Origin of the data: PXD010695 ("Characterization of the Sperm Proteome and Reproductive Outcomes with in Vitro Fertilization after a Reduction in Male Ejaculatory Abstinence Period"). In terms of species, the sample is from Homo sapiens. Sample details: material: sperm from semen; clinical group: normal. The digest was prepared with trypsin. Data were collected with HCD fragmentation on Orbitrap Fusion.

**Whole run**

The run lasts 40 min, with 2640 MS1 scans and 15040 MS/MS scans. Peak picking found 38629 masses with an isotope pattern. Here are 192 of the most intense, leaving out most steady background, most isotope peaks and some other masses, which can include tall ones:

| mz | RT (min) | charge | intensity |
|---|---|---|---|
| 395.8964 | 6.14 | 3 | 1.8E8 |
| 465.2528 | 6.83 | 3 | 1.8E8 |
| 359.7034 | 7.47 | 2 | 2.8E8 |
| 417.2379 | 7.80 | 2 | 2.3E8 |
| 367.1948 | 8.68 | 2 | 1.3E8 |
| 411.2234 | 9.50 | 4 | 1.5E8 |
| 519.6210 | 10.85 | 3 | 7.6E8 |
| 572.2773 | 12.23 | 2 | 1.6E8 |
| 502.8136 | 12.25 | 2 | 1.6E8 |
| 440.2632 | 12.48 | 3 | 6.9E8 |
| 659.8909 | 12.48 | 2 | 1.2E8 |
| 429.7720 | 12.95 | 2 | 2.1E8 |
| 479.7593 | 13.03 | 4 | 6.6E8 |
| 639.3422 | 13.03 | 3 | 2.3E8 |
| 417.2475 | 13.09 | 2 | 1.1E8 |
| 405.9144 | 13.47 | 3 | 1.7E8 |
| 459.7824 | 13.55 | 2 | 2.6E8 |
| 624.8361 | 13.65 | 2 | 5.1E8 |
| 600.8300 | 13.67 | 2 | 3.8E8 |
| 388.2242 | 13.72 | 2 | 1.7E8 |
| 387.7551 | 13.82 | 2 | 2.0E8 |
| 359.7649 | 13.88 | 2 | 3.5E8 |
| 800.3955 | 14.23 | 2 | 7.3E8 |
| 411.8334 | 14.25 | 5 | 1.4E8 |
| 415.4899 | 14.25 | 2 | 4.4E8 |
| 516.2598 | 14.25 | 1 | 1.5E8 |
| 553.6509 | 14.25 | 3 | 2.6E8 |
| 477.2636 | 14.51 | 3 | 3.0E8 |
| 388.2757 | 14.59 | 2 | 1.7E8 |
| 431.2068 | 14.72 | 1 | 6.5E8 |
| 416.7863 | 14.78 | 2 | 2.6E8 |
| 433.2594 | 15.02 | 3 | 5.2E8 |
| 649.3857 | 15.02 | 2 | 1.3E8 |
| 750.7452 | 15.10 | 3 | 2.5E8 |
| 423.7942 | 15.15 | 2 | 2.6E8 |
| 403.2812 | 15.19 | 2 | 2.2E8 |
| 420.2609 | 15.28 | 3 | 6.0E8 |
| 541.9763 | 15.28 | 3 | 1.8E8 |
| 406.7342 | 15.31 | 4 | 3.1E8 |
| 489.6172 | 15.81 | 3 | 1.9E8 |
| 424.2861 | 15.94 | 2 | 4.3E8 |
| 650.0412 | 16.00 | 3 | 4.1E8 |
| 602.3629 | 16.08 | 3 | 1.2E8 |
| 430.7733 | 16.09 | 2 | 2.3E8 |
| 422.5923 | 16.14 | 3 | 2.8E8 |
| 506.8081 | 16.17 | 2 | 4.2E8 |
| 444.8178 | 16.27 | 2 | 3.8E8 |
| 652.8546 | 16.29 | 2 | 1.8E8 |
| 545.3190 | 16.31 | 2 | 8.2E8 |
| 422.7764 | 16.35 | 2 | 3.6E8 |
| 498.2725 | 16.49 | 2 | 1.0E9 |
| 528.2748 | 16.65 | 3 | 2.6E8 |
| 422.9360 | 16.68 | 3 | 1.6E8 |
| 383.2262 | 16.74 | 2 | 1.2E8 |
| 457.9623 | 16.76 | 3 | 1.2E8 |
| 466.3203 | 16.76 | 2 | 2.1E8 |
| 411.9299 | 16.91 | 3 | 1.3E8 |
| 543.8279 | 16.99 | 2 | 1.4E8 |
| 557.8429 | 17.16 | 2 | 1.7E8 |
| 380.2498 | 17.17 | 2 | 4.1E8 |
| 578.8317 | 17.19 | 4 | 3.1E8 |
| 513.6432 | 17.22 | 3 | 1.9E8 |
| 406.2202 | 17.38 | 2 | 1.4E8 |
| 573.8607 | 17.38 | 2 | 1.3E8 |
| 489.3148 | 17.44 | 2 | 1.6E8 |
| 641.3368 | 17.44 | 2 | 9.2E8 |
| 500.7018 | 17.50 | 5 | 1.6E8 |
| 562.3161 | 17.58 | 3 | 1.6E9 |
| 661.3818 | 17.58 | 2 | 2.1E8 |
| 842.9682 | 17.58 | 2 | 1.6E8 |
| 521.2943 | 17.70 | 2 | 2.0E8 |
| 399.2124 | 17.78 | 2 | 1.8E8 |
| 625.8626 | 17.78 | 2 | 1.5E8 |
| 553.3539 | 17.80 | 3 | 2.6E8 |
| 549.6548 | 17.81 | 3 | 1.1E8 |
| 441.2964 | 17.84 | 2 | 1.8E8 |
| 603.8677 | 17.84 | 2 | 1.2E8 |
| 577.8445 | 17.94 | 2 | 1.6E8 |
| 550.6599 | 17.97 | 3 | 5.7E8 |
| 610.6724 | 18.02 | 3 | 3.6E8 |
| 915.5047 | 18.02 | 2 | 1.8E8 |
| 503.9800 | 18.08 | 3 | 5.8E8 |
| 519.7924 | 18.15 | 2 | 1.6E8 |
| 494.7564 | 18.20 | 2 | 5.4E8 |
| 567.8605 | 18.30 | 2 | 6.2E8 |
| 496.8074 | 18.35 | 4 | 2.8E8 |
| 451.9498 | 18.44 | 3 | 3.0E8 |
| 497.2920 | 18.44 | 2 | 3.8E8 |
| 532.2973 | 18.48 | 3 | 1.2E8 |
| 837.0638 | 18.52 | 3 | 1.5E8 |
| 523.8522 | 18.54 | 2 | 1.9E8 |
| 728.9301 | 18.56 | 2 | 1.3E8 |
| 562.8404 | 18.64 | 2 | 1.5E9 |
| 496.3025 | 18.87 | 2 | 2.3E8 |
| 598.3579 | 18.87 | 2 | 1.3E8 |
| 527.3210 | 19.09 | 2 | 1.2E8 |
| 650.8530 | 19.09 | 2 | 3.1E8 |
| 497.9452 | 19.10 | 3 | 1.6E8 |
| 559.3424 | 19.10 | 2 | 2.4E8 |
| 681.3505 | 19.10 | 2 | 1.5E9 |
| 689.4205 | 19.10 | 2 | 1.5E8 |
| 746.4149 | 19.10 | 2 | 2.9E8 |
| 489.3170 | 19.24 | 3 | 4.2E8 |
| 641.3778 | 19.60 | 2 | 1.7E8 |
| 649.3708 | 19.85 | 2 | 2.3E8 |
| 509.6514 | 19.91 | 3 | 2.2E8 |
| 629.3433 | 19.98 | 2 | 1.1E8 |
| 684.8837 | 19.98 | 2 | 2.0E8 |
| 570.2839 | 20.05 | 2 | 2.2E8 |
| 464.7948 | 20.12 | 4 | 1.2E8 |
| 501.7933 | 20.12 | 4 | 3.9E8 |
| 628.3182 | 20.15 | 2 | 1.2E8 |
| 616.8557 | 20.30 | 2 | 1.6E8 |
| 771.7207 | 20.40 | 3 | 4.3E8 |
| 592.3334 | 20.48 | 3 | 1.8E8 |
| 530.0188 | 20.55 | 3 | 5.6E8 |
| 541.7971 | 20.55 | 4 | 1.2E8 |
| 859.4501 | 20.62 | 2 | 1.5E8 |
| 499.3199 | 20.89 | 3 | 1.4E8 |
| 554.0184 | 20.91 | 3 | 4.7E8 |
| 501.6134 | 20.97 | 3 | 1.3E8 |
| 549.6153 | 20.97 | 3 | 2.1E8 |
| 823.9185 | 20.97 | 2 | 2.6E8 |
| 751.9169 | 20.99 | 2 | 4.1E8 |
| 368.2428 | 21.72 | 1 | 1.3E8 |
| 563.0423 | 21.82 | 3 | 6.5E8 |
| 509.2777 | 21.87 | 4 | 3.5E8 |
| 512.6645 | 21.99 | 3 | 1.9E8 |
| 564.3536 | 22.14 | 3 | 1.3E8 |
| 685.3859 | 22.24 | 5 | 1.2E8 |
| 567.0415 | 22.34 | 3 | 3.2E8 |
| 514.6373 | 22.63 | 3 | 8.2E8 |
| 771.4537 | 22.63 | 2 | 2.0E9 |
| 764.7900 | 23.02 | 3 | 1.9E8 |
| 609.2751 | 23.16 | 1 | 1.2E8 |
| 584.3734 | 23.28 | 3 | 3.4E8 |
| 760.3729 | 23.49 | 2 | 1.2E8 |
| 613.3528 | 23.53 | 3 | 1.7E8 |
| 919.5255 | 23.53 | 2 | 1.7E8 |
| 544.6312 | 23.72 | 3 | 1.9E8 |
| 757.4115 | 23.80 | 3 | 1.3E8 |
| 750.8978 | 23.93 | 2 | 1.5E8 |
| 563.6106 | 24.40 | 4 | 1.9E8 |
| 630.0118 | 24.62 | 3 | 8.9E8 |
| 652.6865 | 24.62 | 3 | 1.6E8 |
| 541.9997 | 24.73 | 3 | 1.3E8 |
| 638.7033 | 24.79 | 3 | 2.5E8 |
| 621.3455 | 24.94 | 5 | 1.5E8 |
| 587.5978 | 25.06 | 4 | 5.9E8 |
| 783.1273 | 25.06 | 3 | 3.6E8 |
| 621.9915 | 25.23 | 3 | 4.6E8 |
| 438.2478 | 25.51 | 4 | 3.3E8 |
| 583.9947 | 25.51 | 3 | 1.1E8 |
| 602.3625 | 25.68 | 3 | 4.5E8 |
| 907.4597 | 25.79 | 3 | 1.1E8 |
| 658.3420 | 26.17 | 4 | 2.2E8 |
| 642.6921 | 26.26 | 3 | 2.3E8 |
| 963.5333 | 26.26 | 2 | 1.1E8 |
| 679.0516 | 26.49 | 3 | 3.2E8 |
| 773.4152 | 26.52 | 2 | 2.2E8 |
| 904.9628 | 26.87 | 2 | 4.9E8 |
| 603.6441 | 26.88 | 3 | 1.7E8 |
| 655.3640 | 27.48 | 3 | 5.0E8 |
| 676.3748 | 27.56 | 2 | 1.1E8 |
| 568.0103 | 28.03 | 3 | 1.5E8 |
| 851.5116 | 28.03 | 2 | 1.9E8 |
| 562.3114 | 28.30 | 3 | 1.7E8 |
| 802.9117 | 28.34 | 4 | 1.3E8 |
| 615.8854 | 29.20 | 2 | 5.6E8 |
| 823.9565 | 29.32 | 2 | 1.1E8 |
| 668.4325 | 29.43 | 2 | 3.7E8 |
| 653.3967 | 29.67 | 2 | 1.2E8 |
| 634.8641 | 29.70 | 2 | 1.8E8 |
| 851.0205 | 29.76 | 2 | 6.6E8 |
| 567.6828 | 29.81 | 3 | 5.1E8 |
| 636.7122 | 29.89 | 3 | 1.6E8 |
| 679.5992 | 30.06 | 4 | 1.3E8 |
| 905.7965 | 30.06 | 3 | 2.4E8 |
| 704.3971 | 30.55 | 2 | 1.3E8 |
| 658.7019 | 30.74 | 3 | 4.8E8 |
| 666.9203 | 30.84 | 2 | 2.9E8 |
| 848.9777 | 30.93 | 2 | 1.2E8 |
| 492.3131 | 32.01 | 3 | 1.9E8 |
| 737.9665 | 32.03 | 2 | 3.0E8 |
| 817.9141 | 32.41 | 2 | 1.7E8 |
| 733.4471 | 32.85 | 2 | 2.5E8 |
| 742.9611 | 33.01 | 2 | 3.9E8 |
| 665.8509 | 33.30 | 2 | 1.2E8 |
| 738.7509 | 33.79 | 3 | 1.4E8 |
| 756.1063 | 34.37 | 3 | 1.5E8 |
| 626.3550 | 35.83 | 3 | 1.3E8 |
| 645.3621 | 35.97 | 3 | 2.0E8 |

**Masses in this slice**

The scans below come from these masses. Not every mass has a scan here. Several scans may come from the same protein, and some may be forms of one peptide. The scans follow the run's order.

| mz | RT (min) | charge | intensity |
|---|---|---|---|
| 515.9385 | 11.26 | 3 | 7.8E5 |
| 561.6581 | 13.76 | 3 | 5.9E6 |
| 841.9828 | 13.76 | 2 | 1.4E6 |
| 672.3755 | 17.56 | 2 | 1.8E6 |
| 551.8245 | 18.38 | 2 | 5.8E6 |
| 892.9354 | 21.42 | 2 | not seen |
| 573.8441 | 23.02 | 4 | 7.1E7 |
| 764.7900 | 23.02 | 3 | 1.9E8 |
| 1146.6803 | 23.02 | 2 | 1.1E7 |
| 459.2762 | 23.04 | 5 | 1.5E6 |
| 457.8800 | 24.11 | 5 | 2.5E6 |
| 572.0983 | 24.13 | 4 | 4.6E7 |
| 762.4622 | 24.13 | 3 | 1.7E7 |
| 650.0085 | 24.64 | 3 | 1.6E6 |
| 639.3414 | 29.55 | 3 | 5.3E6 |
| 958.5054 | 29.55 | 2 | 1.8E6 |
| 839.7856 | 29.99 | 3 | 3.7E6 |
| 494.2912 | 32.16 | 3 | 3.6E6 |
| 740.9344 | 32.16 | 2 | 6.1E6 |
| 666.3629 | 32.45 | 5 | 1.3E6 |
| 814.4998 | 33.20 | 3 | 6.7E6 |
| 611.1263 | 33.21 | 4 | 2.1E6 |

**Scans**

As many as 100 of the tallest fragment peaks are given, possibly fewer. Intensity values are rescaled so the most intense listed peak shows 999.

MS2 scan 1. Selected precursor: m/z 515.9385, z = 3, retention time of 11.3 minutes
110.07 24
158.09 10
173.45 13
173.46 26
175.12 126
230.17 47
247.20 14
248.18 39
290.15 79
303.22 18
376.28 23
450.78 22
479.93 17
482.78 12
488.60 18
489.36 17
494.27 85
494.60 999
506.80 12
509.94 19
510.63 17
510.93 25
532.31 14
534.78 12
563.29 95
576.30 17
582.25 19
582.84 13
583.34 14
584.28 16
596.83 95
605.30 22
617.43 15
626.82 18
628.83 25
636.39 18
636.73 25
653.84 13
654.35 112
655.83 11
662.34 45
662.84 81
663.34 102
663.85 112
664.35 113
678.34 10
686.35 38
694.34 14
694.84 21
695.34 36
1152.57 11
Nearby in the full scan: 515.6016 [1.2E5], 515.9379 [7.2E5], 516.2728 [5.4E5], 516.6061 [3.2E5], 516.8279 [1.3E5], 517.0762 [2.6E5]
Matches:
#1 [TMT6plex]-TM[Oxidation]K[TMT6plex]EYEDR [90%]
Explained peaks:
y1-NH3+ 158.09
y1+ 175.12
cleaved tag 230.17
y2+ 290.15
a1+ 303.22
b4++ 482.78
prec-CH4SO+++ 494.60
prec-H2O+++ 509.94
y6++ 534.78
y4+ 582.25
b6++ 628.83
b7++ 686.35

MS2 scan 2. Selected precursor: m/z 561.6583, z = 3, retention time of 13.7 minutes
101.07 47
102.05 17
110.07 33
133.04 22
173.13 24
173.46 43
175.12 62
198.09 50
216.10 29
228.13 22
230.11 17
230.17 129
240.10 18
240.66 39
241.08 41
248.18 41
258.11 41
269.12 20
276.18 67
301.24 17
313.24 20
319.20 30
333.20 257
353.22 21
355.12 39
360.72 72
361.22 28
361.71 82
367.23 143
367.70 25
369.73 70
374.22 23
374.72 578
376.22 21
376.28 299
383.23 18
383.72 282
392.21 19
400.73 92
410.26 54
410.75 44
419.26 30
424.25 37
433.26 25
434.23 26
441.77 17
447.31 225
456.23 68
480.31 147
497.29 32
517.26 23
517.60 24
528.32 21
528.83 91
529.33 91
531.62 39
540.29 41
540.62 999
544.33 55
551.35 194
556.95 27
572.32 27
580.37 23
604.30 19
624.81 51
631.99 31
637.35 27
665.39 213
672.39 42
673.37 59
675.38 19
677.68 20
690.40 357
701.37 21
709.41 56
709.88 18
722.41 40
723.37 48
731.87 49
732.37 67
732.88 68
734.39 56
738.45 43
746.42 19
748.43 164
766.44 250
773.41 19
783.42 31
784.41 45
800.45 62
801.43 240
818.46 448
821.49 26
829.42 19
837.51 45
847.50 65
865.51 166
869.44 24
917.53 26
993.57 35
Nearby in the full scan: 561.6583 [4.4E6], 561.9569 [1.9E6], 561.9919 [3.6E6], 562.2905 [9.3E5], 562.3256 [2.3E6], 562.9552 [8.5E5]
Matches:
#1 [TMT6plex]-HLANTVQENAK[TMT6plex] [99%]
Explained peaks:
imm(Q) 101.07
imm(E) 102.05
imm(H) 110.07
internal NT-H2O 198.09
internal NT 216.10
internal VQ 228.13
internal QE-CO 230.11
cleaved tag 230.17
internal QE-H2O 240.10
b2++ 240.66
internal QE 258.11
b3++ 276.18
b4++ 333.20
b1+ 367.23
b5-H2O++ 374.72
y1+ 376.28
b5++ 383.72
y5-H2O++ 400.73
b6-H2O++ 424.25
b6++ 433.26
y2+ 447.31
b2+ 480.31
b7++ 497.29
y3-NH3+ 544.33
b3+ 551.35
b4+ 665.39
y4-H2O+ 672.39
y4-NH3+ 673.37
y4+ 690.40
a5+ 738.45
b5-H2O+ 748.43
b5+ 766.44
y5-H2O+ 800.45
y5-NH3+ 801.43
y5+ 818.46
a6+ 837.51
b6-H2O+ 847.50
b6+ 865.51
y6+ 917.53
b7+ 993.57

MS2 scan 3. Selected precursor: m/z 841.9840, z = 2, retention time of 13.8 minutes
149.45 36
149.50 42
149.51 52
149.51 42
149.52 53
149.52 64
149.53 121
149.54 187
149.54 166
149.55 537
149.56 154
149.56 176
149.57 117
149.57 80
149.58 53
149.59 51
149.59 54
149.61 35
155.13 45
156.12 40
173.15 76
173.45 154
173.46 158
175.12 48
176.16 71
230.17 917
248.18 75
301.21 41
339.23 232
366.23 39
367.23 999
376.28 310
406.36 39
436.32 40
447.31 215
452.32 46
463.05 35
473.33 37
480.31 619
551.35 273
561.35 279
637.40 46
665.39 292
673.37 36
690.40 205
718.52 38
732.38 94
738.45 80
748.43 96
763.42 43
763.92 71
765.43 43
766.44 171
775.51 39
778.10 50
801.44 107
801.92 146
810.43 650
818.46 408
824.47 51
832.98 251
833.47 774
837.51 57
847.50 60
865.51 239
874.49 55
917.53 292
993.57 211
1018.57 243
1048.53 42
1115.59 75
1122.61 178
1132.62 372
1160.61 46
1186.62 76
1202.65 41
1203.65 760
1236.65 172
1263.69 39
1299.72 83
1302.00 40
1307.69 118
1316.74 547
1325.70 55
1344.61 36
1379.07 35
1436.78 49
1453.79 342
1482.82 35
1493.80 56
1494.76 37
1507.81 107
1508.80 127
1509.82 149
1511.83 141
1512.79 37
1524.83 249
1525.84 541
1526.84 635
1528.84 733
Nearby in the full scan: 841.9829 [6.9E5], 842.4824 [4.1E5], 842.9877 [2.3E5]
Same neutral mass as scan 2, in a different charge state and at about the same time. The peaks in common include scan 2's b5+, b6+, b7+, y1+, y2+, y4+, y5+ and y6+.
Matches:
#1 [TMT6plex]-HLANTVQENAK[TMT6plex] [99%]
Explained peaks:
cleaved tag 230.17
a1+ 339.23
b1+ 367.23
y1+ 376.28
y2+ 447.31
a2+ 452.32
b2+ 480.31
b3+ 551.35
y3+ 561.35
a4+ 637.40
b4+ 665.39
y4-NH3+ 673.37
y4+ 690.40
a5+ 738.45
b5-H2O+ 748.43
b5+ 766.44
y5-NH3+ 801.44
y5+ 818.46
prec-H2O++ 832.98
prec-NH3++ 833.47
a6+ 837.51
b6-H2O+ 847.50
b6+ 865.51
y6+ 917.53
b7+ 993.57
y7+ 1018.57
y8-NH3+ 1115.59
b8+ 1122.61
y8+ 1132.62
y9-NH3+ 1186.62
y9+ 1203.65
b9+ 1236.65
y10-NH3+ 1299.72
b10+ 1307.69
y10+ 1316.74

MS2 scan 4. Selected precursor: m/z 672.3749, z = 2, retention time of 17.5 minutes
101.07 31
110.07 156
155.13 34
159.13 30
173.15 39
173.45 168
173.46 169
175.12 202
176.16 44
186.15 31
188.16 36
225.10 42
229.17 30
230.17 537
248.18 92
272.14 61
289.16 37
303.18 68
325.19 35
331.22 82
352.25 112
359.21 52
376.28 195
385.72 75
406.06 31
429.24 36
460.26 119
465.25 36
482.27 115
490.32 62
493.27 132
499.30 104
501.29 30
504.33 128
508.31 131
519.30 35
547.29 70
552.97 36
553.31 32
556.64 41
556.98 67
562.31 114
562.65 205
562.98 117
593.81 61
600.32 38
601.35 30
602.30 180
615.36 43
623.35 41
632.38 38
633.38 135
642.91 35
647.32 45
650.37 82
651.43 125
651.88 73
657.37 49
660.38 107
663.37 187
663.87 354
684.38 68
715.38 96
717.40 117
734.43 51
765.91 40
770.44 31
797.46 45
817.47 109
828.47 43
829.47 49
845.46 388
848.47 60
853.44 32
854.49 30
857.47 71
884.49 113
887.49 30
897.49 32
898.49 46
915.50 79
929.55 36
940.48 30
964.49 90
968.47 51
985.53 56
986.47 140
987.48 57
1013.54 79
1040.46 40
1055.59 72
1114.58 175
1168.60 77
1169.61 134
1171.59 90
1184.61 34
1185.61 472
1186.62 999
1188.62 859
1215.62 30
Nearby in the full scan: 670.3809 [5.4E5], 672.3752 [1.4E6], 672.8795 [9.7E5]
Matches:
#1 [TMT6plex]-TESLGQPLNR [99%]
Explained peaks:
imm(Q) 101.07
y1+ 175.12
cleaved tag 230.17
y2-NH3+ 272.14
y2+ 289.16
internal PLN 325.19
b1+ 331.22
b2+ 460.26
y4-NH3+ 482.27
y4+ 499.30
a3+ 519.30
b3+ 547.29
a4+ 632.38
b4+ 660.38
prec-H2O++ 663.37
prec-NH3++ 663.87
y6+ 684.38
b5+ 717.40
y7+ 797.46
a6+ 817.47
b6+ 845.46
y8+ 884.49
y9+ 1013.54
b8+ 1055.59

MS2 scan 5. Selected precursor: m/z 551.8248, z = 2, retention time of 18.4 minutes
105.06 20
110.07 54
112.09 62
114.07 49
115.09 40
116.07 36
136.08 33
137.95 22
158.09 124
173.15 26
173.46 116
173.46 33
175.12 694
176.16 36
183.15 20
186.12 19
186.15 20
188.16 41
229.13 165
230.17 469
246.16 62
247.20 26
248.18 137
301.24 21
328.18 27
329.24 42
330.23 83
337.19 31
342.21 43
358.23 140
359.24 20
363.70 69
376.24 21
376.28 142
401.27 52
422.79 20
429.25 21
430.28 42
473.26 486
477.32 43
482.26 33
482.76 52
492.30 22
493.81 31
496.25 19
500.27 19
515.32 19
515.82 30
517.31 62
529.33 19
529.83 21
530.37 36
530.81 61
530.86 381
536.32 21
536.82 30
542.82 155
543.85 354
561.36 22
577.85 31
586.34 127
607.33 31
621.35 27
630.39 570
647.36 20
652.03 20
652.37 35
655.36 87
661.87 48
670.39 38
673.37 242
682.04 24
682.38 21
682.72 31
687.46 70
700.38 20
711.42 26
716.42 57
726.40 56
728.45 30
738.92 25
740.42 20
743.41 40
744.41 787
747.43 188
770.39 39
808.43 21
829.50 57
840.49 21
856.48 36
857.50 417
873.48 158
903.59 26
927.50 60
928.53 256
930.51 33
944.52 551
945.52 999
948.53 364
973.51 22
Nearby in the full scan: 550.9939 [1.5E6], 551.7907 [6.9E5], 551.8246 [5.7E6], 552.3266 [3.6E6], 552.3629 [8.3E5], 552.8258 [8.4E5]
Matches:
#1 [TMT6plex]-QDLSAIAR [99%]
Explained peaks:
imm(R-NH3) 112.09
y1-NH3+ 158.09
y1+ 175.12
y2-NH3+ 229.13
cleaved tag 230.17
y2+ 246.16
a1+ 330.23
y3-NH3+ 342.21
b1+ 358.23
y3+ 359.24
y4+ 430.28
b2+ 473.26
y5+ 517.31
prec-H2O++ 542.82
b3+ 586.34
y6+ 630.39
b4-H2O+ 655.36
b4+ 673.37
a5+ 716.42
b5-H2O+ 726.40
b5+ 744.41
a6+ 829.50
b6+ 857.50
b7+ 928.53

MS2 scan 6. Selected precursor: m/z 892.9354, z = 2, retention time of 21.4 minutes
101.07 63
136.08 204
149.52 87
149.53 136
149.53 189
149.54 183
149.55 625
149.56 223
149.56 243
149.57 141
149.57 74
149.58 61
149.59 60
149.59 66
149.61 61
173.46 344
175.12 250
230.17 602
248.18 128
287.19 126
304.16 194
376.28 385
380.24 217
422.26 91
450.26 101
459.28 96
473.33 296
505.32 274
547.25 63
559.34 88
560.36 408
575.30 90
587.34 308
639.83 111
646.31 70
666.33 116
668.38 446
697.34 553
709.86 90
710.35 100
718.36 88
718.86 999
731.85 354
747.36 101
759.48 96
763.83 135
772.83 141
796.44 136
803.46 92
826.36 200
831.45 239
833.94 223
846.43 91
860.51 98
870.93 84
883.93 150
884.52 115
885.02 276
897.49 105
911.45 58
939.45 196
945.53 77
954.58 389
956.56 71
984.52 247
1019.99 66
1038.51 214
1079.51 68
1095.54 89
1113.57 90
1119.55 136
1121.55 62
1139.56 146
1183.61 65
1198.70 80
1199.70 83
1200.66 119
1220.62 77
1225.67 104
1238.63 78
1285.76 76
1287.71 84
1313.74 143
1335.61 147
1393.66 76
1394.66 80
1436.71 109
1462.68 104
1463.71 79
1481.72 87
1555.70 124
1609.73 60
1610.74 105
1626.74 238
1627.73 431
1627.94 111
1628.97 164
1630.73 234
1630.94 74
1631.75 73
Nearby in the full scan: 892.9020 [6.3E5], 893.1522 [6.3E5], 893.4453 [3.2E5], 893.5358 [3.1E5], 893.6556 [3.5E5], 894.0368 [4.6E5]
Matches:
#1 [TMT6plex]-GYSEC[Carbamidomethyl]IVTVGGEER [99%]
Explained peaks:
imm(Y) 136.08
y1+ 175.12
cleaved tag 230.17
b1+ 287.19
y2+ 304.16
a2+ 422.26
b2+ 450.26
y5+ 547.25
y6+ 646.31
b4+ 666.33
y7+ 747.36
b5+ 826.36
y8+ 846.43
prec-H2O++ 883.93
a6+ 911.45
b6+ 939.45
b7+ 1038.51
y10+ 1119.55
b8-H2O+ 1121.55
b8+ 1139.56
b9-H2O+ 1220.62
b9+ 1238.63
y12+ 1335.61
b12-H2O+ 1463.71
b12+ 1481.72
b13+ 1610.74
Probable co-eluting peptide: [TMT6plex]-RIPYAPSGEIPK[TMT6plex]/2 at m/z 893.53, with y1+ 376.28, y2+ 473.33, y7+ 956.56, b9+ 1200.66, y10+ 1287.71, b10+ 1313.74

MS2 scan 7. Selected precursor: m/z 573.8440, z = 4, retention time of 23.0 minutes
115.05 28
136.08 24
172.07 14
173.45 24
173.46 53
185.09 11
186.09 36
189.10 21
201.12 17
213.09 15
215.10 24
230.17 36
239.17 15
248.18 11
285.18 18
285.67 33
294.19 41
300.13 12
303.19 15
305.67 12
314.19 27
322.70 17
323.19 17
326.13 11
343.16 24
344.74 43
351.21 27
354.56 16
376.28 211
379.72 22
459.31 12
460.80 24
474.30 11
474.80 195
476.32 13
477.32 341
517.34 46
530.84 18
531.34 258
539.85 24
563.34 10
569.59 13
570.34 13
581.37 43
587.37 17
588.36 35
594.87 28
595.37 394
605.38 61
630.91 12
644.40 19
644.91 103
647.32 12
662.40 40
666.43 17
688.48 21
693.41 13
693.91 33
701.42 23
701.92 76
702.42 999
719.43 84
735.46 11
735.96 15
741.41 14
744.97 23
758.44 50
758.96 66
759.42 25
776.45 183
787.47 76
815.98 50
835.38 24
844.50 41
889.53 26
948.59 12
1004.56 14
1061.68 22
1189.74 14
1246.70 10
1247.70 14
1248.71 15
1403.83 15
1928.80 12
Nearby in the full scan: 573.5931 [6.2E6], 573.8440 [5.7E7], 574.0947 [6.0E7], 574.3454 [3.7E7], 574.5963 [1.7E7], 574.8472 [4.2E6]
Matches:
#1 [TMT6plex]-TK[TMT6plex]PYIQVDIGGGQTK[TMT6plex] [99%]
Explained peaks:
internal GG 115.05
imm(Y) 136.08
internal GGG 172.07
internal GQ 186.09
internal VD 215.10
cleaved tag 230.17
y2++ 239.17
y3-H2O++ 294.19
internal GGGQ 300.13
y3++ 303.19
y4-H2O++ 322.70
y4-NH3++ 323.19
internal QVD 343.16
b2++ 344.74
y5-H2O++ 351.21
y1+ 376.28
y6-H2O++ 379.72
y2-H2O+ 459.31
b4++ 474.80
y2+ 477.32
b5++ 531.34
prec-NH3++++ 569.59
y3-H2O+ 587.37
y3-NH3+ 588.36
b6++ 595.37
y3+ 605.38
y4-H2O+ 644.40
b7++ 644.91
y4+ 662.40
b2+ 688.48
b8-H2O++ 693.41
b8-NH3++ 693.91
y5-H2O+ 701.42
b8++ 702.42
y5+ 719.43
y6-H2O+ 758.44
b9++ 758.96
y6-NH3+ 759.42
y6+ 776.45
b10++ 787.47
b11++ 815.98
b12++ 844.50
y7+ 889.53
b4+ 948.59
y8+ 1004.56
b5+ 1061.68
b6+ 1189.74
b8+ 1403.83

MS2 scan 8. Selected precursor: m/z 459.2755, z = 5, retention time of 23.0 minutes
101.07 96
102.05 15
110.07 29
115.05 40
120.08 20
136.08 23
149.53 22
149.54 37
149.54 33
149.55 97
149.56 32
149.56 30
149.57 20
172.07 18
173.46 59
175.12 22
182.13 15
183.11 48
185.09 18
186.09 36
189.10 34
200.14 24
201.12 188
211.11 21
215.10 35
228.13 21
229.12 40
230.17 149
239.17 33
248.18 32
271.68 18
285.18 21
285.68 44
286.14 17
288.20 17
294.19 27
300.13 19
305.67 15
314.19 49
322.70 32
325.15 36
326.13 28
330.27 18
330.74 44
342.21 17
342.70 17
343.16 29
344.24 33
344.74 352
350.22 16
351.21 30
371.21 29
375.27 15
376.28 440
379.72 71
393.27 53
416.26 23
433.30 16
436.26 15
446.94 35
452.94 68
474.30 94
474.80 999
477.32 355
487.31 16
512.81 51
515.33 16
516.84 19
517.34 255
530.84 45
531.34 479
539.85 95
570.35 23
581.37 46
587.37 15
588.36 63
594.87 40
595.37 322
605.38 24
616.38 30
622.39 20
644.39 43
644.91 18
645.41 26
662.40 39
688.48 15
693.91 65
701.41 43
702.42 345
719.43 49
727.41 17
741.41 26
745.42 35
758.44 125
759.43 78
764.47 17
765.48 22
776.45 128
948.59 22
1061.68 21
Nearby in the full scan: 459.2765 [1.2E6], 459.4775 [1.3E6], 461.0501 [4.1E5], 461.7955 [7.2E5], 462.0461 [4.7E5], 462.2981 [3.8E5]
The same neutral mass as scan 7, in a different charge state and at about the same time. Shared peaks include that scan's b8++, y1+, y2+, y2++, y3+, y4+, y5+ and y6+.
Matches:
#1 [TMT6plex]-TK[TMT6plex]PYIQVDIGGGQTK[TMT6plex] [99%]
Explained peaks:
imm(Q) 101.07
internal GG 115.05
imm(Y) 136.08
internal GGG 172.07
internal GQ 186.09
internal QV-CO 200.14
internal DI-CO 201.12
internal VD 215.10
internal QV 228.13
internal DI 229.12
cleaved tag 230.17
y2++ 239.17
internal DIG 286.14
y3-H2O++ 294.19
internal GGGQ 300.13
y4-H2O++ 322.70
internal QVD 343.16
b2++ 344.74
y5-H2O++ 351.21
y1+ 376.28
y6-H2O++ 379.72
b3++ 393.27
y7-H2O++ 436.26
b4++ 474.80
y2+ 477.32
b5++ 531.34
y3-H2O+ 587.37
y3-NH3+ 588.36
b6++ 595.37
y3+ 605.38
y4-H2O+ 644.39
b7++ 644.91
b7++ isotope 645.41
y4+ 662.40
b2+ 688.48
b8-NH3++ 693.91
y5-H2O+ 701.41
b8++ 702.42
y5+ 719.43
y12-H2O++ 745.42
y6-H2O+ 758.44
y6-NH3+ 759.43
y6+ 776.45
b4+ 948.59
b5+ 1061.68

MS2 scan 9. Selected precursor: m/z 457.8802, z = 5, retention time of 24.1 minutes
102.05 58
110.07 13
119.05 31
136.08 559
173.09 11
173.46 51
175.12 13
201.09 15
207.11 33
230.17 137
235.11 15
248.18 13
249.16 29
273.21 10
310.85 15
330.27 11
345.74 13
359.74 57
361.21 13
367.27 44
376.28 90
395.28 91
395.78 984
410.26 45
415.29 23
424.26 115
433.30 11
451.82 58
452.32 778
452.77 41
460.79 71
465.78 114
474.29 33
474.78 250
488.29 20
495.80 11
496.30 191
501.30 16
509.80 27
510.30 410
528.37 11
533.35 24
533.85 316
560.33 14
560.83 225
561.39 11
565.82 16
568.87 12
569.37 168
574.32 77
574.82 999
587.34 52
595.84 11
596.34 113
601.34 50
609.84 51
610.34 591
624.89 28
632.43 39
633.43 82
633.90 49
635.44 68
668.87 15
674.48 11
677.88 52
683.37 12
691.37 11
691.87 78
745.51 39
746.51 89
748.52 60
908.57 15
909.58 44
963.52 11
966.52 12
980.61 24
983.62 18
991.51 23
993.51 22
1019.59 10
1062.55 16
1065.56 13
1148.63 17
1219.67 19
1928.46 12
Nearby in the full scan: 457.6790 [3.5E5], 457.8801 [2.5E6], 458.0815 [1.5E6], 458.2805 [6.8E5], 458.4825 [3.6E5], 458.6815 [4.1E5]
Matches:
#1 [TMT6plex]-MK[TMT6plex]ETAEAYLGK[TMT6plex]K[TMT6plex] [99%]
Explained peaks:
imm(E) 102.05
imm(Y) 136.08
internal TA 173.09
internal AE 201.09
internal AY-CO 207.11
cleaved tag 230.17
internal AY 235.11
b2++ 359.74
b1+ 361.21
y2++ 367.27
y1+ 376.28
y3++ 395.78
internal GK[TMT6plex] 415.29
b3++ 424.26
y4++ 452.32
b4-H2O++ 465.78
b4++ 474.78
b5-H2O++ 501.30
b5++ 510.30
internal LGK[TMT6plex] 528.37
y5++ 533.85
b6-H2O++ 565.82
y6++ 569.37
b6++ 574.82
b7-H2O++ 601.34
b7++ 610.34
y7-H2O++ 624.89
y7++ 633.90
b8++ 691.87
b5+ 1019.59
b6+ 1148.63
b7+ 1219.67

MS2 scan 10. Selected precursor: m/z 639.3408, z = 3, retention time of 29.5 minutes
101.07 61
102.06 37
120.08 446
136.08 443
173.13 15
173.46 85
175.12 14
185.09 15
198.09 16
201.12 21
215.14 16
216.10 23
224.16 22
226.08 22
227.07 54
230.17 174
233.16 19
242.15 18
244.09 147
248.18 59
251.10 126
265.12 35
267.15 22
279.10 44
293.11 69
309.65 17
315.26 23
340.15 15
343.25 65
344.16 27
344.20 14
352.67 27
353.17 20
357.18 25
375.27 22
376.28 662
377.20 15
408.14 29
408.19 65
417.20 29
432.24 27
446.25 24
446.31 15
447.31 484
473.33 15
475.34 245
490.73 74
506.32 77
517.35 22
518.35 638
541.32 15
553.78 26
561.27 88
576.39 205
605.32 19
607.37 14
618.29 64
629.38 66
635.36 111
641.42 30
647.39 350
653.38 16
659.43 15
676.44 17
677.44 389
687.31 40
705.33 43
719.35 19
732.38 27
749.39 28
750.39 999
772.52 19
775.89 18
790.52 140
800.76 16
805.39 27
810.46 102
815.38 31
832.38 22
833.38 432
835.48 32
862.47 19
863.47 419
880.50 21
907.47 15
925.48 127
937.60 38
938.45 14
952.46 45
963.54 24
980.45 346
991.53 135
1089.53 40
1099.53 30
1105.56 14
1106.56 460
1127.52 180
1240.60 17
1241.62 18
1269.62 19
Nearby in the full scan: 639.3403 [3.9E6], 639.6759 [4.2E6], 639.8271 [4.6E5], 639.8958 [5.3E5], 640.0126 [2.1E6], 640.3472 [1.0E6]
Matches:
#1 [TMT6plex]-IYEDIQDYEAAK[TMT6plex] [99%]
Explained peaks:
imm(Q) 101.07
imm(E) 102.06
imm(Y) 136.08
internal QD-CO 216.10
y2++ 224.16
cleaved tag 230.17
internal IQ 242.15
internal QD 244.09
internal DY-CO 251.10
internal YE-CO 265.12
internal DY 279.10
internal YE 293.11
a1+ 315.26
b1+ 343.25
internal DIQ 357.18
y1+ 376.28
internal YED 408.14
y2+ 447.31
b2+ 506.32
y3+ 518.35
a3+ 607.37
y4-H2O+ 629.38
b3+ 635.36
y4+ 647.39
b4-H2O+ 732.38
b4+ 750.39
y5+ 810.46
a5+ 835.48
b5+ 863.47
y6-H2O+ 907.47
y6+ 925.48
a6+ 963.54
b6+ 991.53
b7-NH3+ 1089.53
b7+ 1106.56
a8+ 1241.62
b8+ 1269.62

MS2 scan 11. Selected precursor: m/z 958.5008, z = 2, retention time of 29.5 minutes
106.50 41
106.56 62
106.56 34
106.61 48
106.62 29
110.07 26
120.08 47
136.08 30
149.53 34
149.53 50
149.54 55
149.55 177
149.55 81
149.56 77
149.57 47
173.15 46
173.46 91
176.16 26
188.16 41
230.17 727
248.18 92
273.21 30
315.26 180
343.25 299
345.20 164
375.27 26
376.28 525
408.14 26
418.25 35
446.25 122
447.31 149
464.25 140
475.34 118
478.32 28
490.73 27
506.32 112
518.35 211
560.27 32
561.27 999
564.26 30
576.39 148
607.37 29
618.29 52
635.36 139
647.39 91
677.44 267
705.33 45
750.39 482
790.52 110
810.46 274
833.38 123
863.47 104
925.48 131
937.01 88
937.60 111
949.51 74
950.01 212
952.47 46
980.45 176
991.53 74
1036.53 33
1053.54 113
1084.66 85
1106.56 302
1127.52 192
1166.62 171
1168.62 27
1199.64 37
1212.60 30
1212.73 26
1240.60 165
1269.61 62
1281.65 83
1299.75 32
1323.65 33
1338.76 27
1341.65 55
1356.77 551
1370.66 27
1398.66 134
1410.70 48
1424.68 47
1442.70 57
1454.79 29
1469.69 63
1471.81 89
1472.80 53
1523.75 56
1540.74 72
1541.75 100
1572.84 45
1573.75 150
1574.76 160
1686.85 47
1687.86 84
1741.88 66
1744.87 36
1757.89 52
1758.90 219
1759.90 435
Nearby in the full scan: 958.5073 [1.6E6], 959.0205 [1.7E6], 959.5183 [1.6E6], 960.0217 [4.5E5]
The same neutral mass as scan 10, at another charge and at about the same time. Recurring here: that scan's b7+, b8+, y1+, y2+, y3+, y4+, y5+ and y6+.
Matches:
#1 [TMT6plex]-IYEDIQDYEAAK[TMT6plex] [90%]
Explained peaks:
imm(Y) 136.08
cleaved tag 230.17
a1+ 315.26
b1+ 343.25
y1+ 376.28
internal YED 408.14
y2+ 447.31
a2+ 478.32
b2+ 506.32
y3+ 518.35
a3+ 607.37
b3+ 635.36
y4+ 647.39
b4+ 750.39
y5+ 810.46
b5+ 863.47
y6+ 925.48
b6+ 991.53
y7+ 1053.54
b7+ 1106.56
y8+ 1166.62
b8+ 1269.61
y9+ 1281.65
a9+ 1370.66
b9+ 1398.66
y10+ 1410.70
b10+ 1469.69
b11+ 1540.74
b11+ isotope 1541.75
y11+ 1573.75
y11+ isotope 1574.76

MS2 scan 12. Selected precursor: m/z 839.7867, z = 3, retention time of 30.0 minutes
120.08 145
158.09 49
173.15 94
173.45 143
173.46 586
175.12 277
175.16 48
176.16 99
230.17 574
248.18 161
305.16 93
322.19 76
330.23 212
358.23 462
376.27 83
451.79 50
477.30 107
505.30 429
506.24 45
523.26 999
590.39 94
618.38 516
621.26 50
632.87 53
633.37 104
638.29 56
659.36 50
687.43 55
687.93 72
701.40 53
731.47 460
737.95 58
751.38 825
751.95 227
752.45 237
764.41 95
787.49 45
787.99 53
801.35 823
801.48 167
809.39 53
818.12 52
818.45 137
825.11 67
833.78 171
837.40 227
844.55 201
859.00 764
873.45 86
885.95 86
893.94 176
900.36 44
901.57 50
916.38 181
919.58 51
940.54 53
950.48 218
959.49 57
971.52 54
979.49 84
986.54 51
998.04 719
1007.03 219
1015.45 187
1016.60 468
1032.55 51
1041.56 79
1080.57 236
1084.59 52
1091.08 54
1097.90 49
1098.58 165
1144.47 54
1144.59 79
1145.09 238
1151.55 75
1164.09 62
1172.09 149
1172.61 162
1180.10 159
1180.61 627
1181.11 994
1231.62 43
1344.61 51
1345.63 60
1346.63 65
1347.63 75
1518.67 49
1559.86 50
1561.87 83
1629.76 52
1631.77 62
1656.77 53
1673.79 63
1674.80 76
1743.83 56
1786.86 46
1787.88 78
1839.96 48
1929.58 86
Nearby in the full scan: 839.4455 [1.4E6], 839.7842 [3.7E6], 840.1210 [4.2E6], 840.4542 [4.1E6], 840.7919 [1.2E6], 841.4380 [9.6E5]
Matches:
#1 [TMT6plex]-QFIILGDK[TMT6plex]EVDYDSNFR [99%]
Explained peaks:
imm(F) 120.08
y1-NH3+ 158.09
y1+ 175.12
cleaved tag 230.17
y2-NH3+ 305.16
y2+ 322.19
a1+ 330.23
b1+ 358.23
a2+ 477.30
b2+ 505.30
y4-NH3+ 506.24
y4+ 523.26
a3+ 590.39
b3+ 618.38
y5-NH3+ 621.26
y5+ 638.29
internal GDK[TMT6plex]E 659.36
b8++ 687.43
b8++ isotope 687.93
internal DK[TMT6plex]EV 701.40
b4+ 731.47
y10++ 751.38
b9++ 751.95
b9++ isotope 752.45
y6+ 801.35
b10++ 801.48
prec-H2O+++ 833.78
y12++ 837.40
b5+ 844.55
b11++ 859.00
y13++ 893.94
b6+ 901.57
y7+ 916.38
b12++ 940.54
y14++ 950.48
b13++ 998.04
y15++ 1007.03
y8+ 1015.45
b7+ 1016.60
b14-H2O++ 1032.55
b14++ 1041.56
y16++ 1080.57
b15++ 1098.58
y12-NH3+ 1656.77
y12+ 1673.79
y12+ isotope 1674.80

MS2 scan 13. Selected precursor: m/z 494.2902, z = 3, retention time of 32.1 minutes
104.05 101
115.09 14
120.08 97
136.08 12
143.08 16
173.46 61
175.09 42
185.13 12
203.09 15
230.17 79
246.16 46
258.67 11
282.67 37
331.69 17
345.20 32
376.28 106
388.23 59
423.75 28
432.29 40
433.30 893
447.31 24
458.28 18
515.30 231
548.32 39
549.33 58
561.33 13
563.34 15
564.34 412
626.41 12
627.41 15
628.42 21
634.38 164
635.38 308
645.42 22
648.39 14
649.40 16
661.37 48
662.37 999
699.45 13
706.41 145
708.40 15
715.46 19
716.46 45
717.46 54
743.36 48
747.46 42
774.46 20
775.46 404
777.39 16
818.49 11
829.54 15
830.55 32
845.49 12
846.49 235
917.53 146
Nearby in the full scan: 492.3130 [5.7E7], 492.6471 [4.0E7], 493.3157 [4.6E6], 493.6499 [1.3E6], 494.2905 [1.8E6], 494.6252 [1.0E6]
Matches:
#1 [TMT6plex]-DLGFIAAMGK[TMT6plex] [99%]
Explained peaks:
imm(M) 104.05
internal AA-CO 115.09
imm(F) 120.08
internal AA 143.08
internal AM-CO 175.09
internal IA 185.13
internal AM 203.09
cleaved tag 230.17
y3++ 282.67
b1+ 345.20
y1+ 376.28
y2+ 433.30
b2+ 458.28
b3+ 515.30
y3+ 564.34
a4+ 634.38
y4+ 635.38
b4+ 662.37
y5+ 706.41
a5+ 747.46
b5+ 775.46
a6+ 818.49
b6+ 846.49
b7+ 917.53

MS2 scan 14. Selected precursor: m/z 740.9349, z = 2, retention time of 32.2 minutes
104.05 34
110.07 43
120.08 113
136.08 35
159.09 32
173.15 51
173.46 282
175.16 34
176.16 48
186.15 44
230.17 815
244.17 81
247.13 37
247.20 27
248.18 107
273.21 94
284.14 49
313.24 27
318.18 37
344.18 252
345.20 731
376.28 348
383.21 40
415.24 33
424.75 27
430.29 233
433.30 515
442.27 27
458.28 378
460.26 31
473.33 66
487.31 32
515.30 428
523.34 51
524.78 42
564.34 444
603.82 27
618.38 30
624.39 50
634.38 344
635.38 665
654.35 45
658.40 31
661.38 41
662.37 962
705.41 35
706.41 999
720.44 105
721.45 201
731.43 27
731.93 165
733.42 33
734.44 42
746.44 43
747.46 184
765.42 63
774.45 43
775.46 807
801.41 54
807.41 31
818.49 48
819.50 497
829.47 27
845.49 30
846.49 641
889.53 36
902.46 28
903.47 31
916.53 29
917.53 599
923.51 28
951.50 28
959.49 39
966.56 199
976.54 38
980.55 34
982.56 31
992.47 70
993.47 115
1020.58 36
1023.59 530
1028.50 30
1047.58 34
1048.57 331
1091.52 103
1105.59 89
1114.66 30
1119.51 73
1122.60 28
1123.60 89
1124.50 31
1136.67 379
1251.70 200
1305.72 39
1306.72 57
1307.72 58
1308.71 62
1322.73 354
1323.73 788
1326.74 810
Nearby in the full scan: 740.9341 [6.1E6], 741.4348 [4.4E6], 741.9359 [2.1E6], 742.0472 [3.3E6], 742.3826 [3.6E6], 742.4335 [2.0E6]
The same neutral mass as scan 13, at another charge and at about the same time. The peaks in common include scan 13's b5+, b6+, b7+, y1+, y2+, y3+, y4+ and y5+.
Matches:
#1 [TMT6plex]-DLGFIAAMGK[TMT6plex] [99%]
Explained peaks:
imm(M) 104.05
imm(F) 120.08
cleaved tag 230.17
internal LGF 318.18
b1+ 345.20
y1+ 376.28
a2+ 430.29
y2+ 433.30
b2+ 458.28
a3+ 487.31
b3+ 515.30
y3+ 564.34
a4+ 634.38
y4+ 635.38
b4+ 662.37
y5+ 706.41
prec-H2O++ 731.93
a5+ 747.46
b5+ 775.46
y6+ 819.50
b6+ 846.49
a7+ 889.53
b7+ 917.53
y7+ 966.56
a8+ 1020.58
y8+ 1023.59
b8+ 1048.57
b9+ 1105.59
y9+ 1136.67

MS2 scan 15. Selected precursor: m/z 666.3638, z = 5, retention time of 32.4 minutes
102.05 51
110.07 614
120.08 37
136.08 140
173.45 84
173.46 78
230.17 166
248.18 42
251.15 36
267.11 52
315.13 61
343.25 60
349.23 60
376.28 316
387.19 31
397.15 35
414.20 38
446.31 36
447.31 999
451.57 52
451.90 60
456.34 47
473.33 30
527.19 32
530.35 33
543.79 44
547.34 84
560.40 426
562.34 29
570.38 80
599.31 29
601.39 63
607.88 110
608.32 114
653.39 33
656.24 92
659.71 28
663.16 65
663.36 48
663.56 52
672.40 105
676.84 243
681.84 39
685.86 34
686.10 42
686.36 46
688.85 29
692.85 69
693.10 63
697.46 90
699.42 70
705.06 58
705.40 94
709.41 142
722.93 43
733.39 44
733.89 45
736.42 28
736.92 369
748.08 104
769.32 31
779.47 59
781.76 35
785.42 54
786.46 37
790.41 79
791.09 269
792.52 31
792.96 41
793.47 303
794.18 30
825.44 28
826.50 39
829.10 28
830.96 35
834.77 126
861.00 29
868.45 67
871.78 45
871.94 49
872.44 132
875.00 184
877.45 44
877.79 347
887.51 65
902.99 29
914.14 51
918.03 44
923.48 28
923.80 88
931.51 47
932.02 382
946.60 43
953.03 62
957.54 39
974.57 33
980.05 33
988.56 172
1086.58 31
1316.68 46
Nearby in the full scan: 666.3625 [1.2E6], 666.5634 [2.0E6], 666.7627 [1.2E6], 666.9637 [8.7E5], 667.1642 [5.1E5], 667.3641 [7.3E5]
Matches:
#1 [TMT6plex]-LLNESAK[TMT6plex]EELYNLHEEMEHLAK[TMT6plex] [99%]
Explained peaks:
imm(E) 102.05
imm(H) 110.07
imm(Y) 136.08
cleaved tag 230.17
internal LH 251.15
internal HE 267.11
b1+ 343.25
y4++ 349.23
y1+ 376.28
y2+ 447.31
y9+++ 451.57
y9+++ isotope 451.90
b2+ 456.34
internal HEEM 527.19
y7++ 543.79
y3+ 560.40
b3+ 570.38
y8-H2O++ 599.31
b7++ 607.88
y8++ 608.32
b8++ 672.40
y9++ 676.84
y4+ 697.46
b4+ 699.42
b14+++ 705.06
b14+++ isotope 705.40
y10++ 733.39
y10++ isotope 733.89
b9++ 736.92
b15+++ 748.08
b5+ 786.46
y11++ 790.41
b16+++ 791.09
b10++ 793.47
y5+ 826.50
b17+++ 834.77
y12++ 871.94
b11++ 875.00
b18+++ 877.79
b12++ 932.02
y6+ 957.54
b13-NH3++ 980.05
b13++ 988.56
y7+ 1086.58

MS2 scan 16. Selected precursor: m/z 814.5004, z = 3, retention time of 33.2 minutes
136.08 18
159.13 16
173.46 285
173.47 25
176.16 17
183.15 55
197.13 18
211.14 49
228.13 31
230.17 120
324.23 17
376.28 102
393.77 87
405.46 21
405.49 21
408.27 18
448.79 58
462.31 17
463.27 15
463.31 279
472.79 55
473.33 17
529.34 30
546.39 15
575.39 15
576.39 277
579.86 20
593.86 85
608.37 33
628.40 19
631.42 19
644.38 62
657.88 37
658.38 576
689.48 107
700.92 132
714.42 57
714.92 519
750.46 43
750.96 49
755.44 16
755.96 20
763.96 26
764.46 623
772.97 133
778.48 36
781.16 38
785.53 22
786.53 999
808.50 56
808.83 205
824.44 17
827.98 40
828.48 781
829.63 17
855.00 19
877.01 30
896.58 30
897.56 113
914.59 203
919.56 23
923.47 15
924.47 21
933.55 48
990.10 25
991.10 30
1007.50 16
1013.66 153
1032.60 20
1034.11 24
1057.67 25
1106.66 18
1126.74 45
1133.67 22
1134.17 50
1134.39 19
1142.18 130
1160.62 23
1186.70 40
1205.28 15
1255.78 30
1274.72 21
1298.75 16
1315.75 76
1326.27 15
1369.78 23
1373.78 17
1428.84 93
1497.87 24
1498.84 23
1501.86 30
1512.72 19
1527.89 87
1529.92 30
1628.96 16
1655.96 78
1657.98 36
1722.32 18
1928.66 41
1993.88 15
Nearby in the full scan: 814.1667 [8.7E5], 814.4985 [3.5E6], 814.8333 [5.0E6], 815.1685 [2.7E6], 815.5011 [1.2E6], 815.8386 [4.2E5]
Matches:
#1 [TMT6plex]-K[Succinyl]K[TMT6plex]ELEEIVQPIISK[TMT6plex] [90%]
Explained peaks:
internal PI-CO 183.15
internal PI 211.14
internal VQ 228.13
cleaved tag 230.17
internal PII 324.23
y1+ 376.28
y5++ 393.77
b2++ 408.27
y6-H2O++ 448.79
y2+ 463.31
b3++ 472.79
b4++ 529.34
y3+ 576.39
b5++ 593.86
y9++ 628.40
b6++ 658.38
y4+ 689.48
b7++ 714.92
b8-H2O++ 755.44
b8++ 764.46
y5+ 786.53
prec-H2O+++ 808.50
prec-NH3+++ 808.83
b9++ 828.48
b10++ 877.01
y6-H2O+ 896.58
y6-NH3+ 897.56
y6+ 914.59
b11++ 933.55
b12++ 990.10
y7+ 1013.66
b4+ 1057.67
y8+ 1126.74
b5+ 1186.70
y9+ 1255.78
b6+ 1315.75
b7+ 1428.84
b8+ 1527.89
b9+ 1655.96

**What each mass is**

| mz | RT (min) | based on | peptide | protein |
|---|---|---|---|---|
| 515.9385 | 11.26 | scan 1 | [TMT6plex]-TM[Oxidation]K[TMT6plex]EYEDR | DNAH10 |
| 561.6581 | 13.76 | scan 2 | [TMT6plex]-HLANTVQENAK[TMT6plex] | DNAH10 |
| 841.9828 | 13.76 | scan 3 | [TMT6plex]-HLANTVQENAK[TMT6plex] | DNAH10 |
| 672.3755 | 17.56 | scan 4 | [TMT6plex]-TESLGQPLNR | DNAH10 |
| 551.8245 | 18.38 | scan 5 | [TMT6plex]-QDLSAIAR | COPS7A |
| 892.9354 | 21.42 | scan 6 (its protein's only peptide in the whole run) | [TMT6plex]-GYSEC[Carbamidomethyl]IVTVGGEER | GAN (rests on one peptide) |
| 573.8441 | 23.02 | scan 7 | [TMT6plex]-TK[TMT6plex]PYIQVDIGGGQTK[TMT6plex] | HSPA5 |
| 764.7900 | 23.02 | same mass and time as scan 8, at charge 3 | [TMT6plex]-TK[TMT6plex]PYIQVDIGGGQTK[TMT6plex] | HSPA5 |
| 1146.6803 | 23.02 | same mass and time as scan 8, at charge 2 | [TMT6plex]-TK[TMT6plex]PYIQVDIGGGQTK[TMT6plex] | HSPA5 |
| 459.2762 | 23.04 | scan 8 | [TMT6plex]-TK[TMT6plex]PYIQVDIGGGQTK[TMT6plex] | HSPA5 |
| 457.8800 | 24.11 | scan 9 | [TMT6plex]-MK[TMT6plex]ETAEAYLGK[TMT6plex]K[TMT6plex] | HSPA5 |
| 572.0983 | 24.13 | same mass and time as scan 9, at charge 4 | [TMT6plex]-MK[TMT6plex]ETAEAYLGK[TMT6plex]K[TMT6plex] | HSPA5 |
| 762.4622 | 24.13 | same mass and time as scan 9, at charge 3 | [TMT6plex]-MK[TMT6plex]ETAEAYLGK[TMT6plex]K[TMT6plex] | HSPA5 |
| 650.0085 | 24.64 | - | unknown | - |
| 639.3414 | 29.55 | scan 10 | [TMT6plex]-IYEDIQDYEAAK[TMT6plex] | DNAH10 |
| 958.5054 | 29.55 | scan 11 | [TMT6plex]-IYEDIQDYEAAK[TMT6plex] | DNAH10 |
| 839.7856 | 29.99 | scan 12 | [TMT6plex]-QFIILGDK[TMT6plex]EVDYDSNFR | DNAH10 |
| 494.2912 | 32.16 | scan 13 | [TMT6plex]-DLGFIAAMGK[TMT6plex] | DNAH10 |
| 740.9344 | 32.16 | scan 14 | [TMT6plex]-DLGFIAAMGK[TMT6plex] | DNAH10 |
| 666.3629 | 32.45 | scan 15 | [TMT6plex]-LLNESAK[TMT6plex]EELYNLHEEMEHLAK[TMT6plex] | DNAH10 |
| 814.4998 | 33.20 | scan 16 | [TMT6plex]-K[Succinyl]K[TMT6plex]ELEEIVQPIISK[TMT6plex] | HSPA5 |
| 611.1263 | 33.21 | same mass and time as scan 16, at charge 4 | [TMT6plex]-K[Succinyl]K[TMT6plex]ELEEIVQPIISK[TMT6plex] | HSPA5 |

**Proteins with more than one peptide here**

- Scans 1, 2, 3, 4, 10, 11, 12, 13, 14 and 15: 7 peptides of Dynein axonemal heavy chain 10 (DNAH10, Q8IVF4). These scans cover residues 46-55, 614-621, 1053-1063, 1072-1093, 2564-2573, 2745-2756 and 3507-3523 of its 4471 residues.
- Scans 7, 8, 9 and 16: 3 peptides of Endoplasmic reticulum chaperone BiP (HSPA5, P11021). These scans cover residues 124-138, 153-164 and 620-633 of its 654 residues.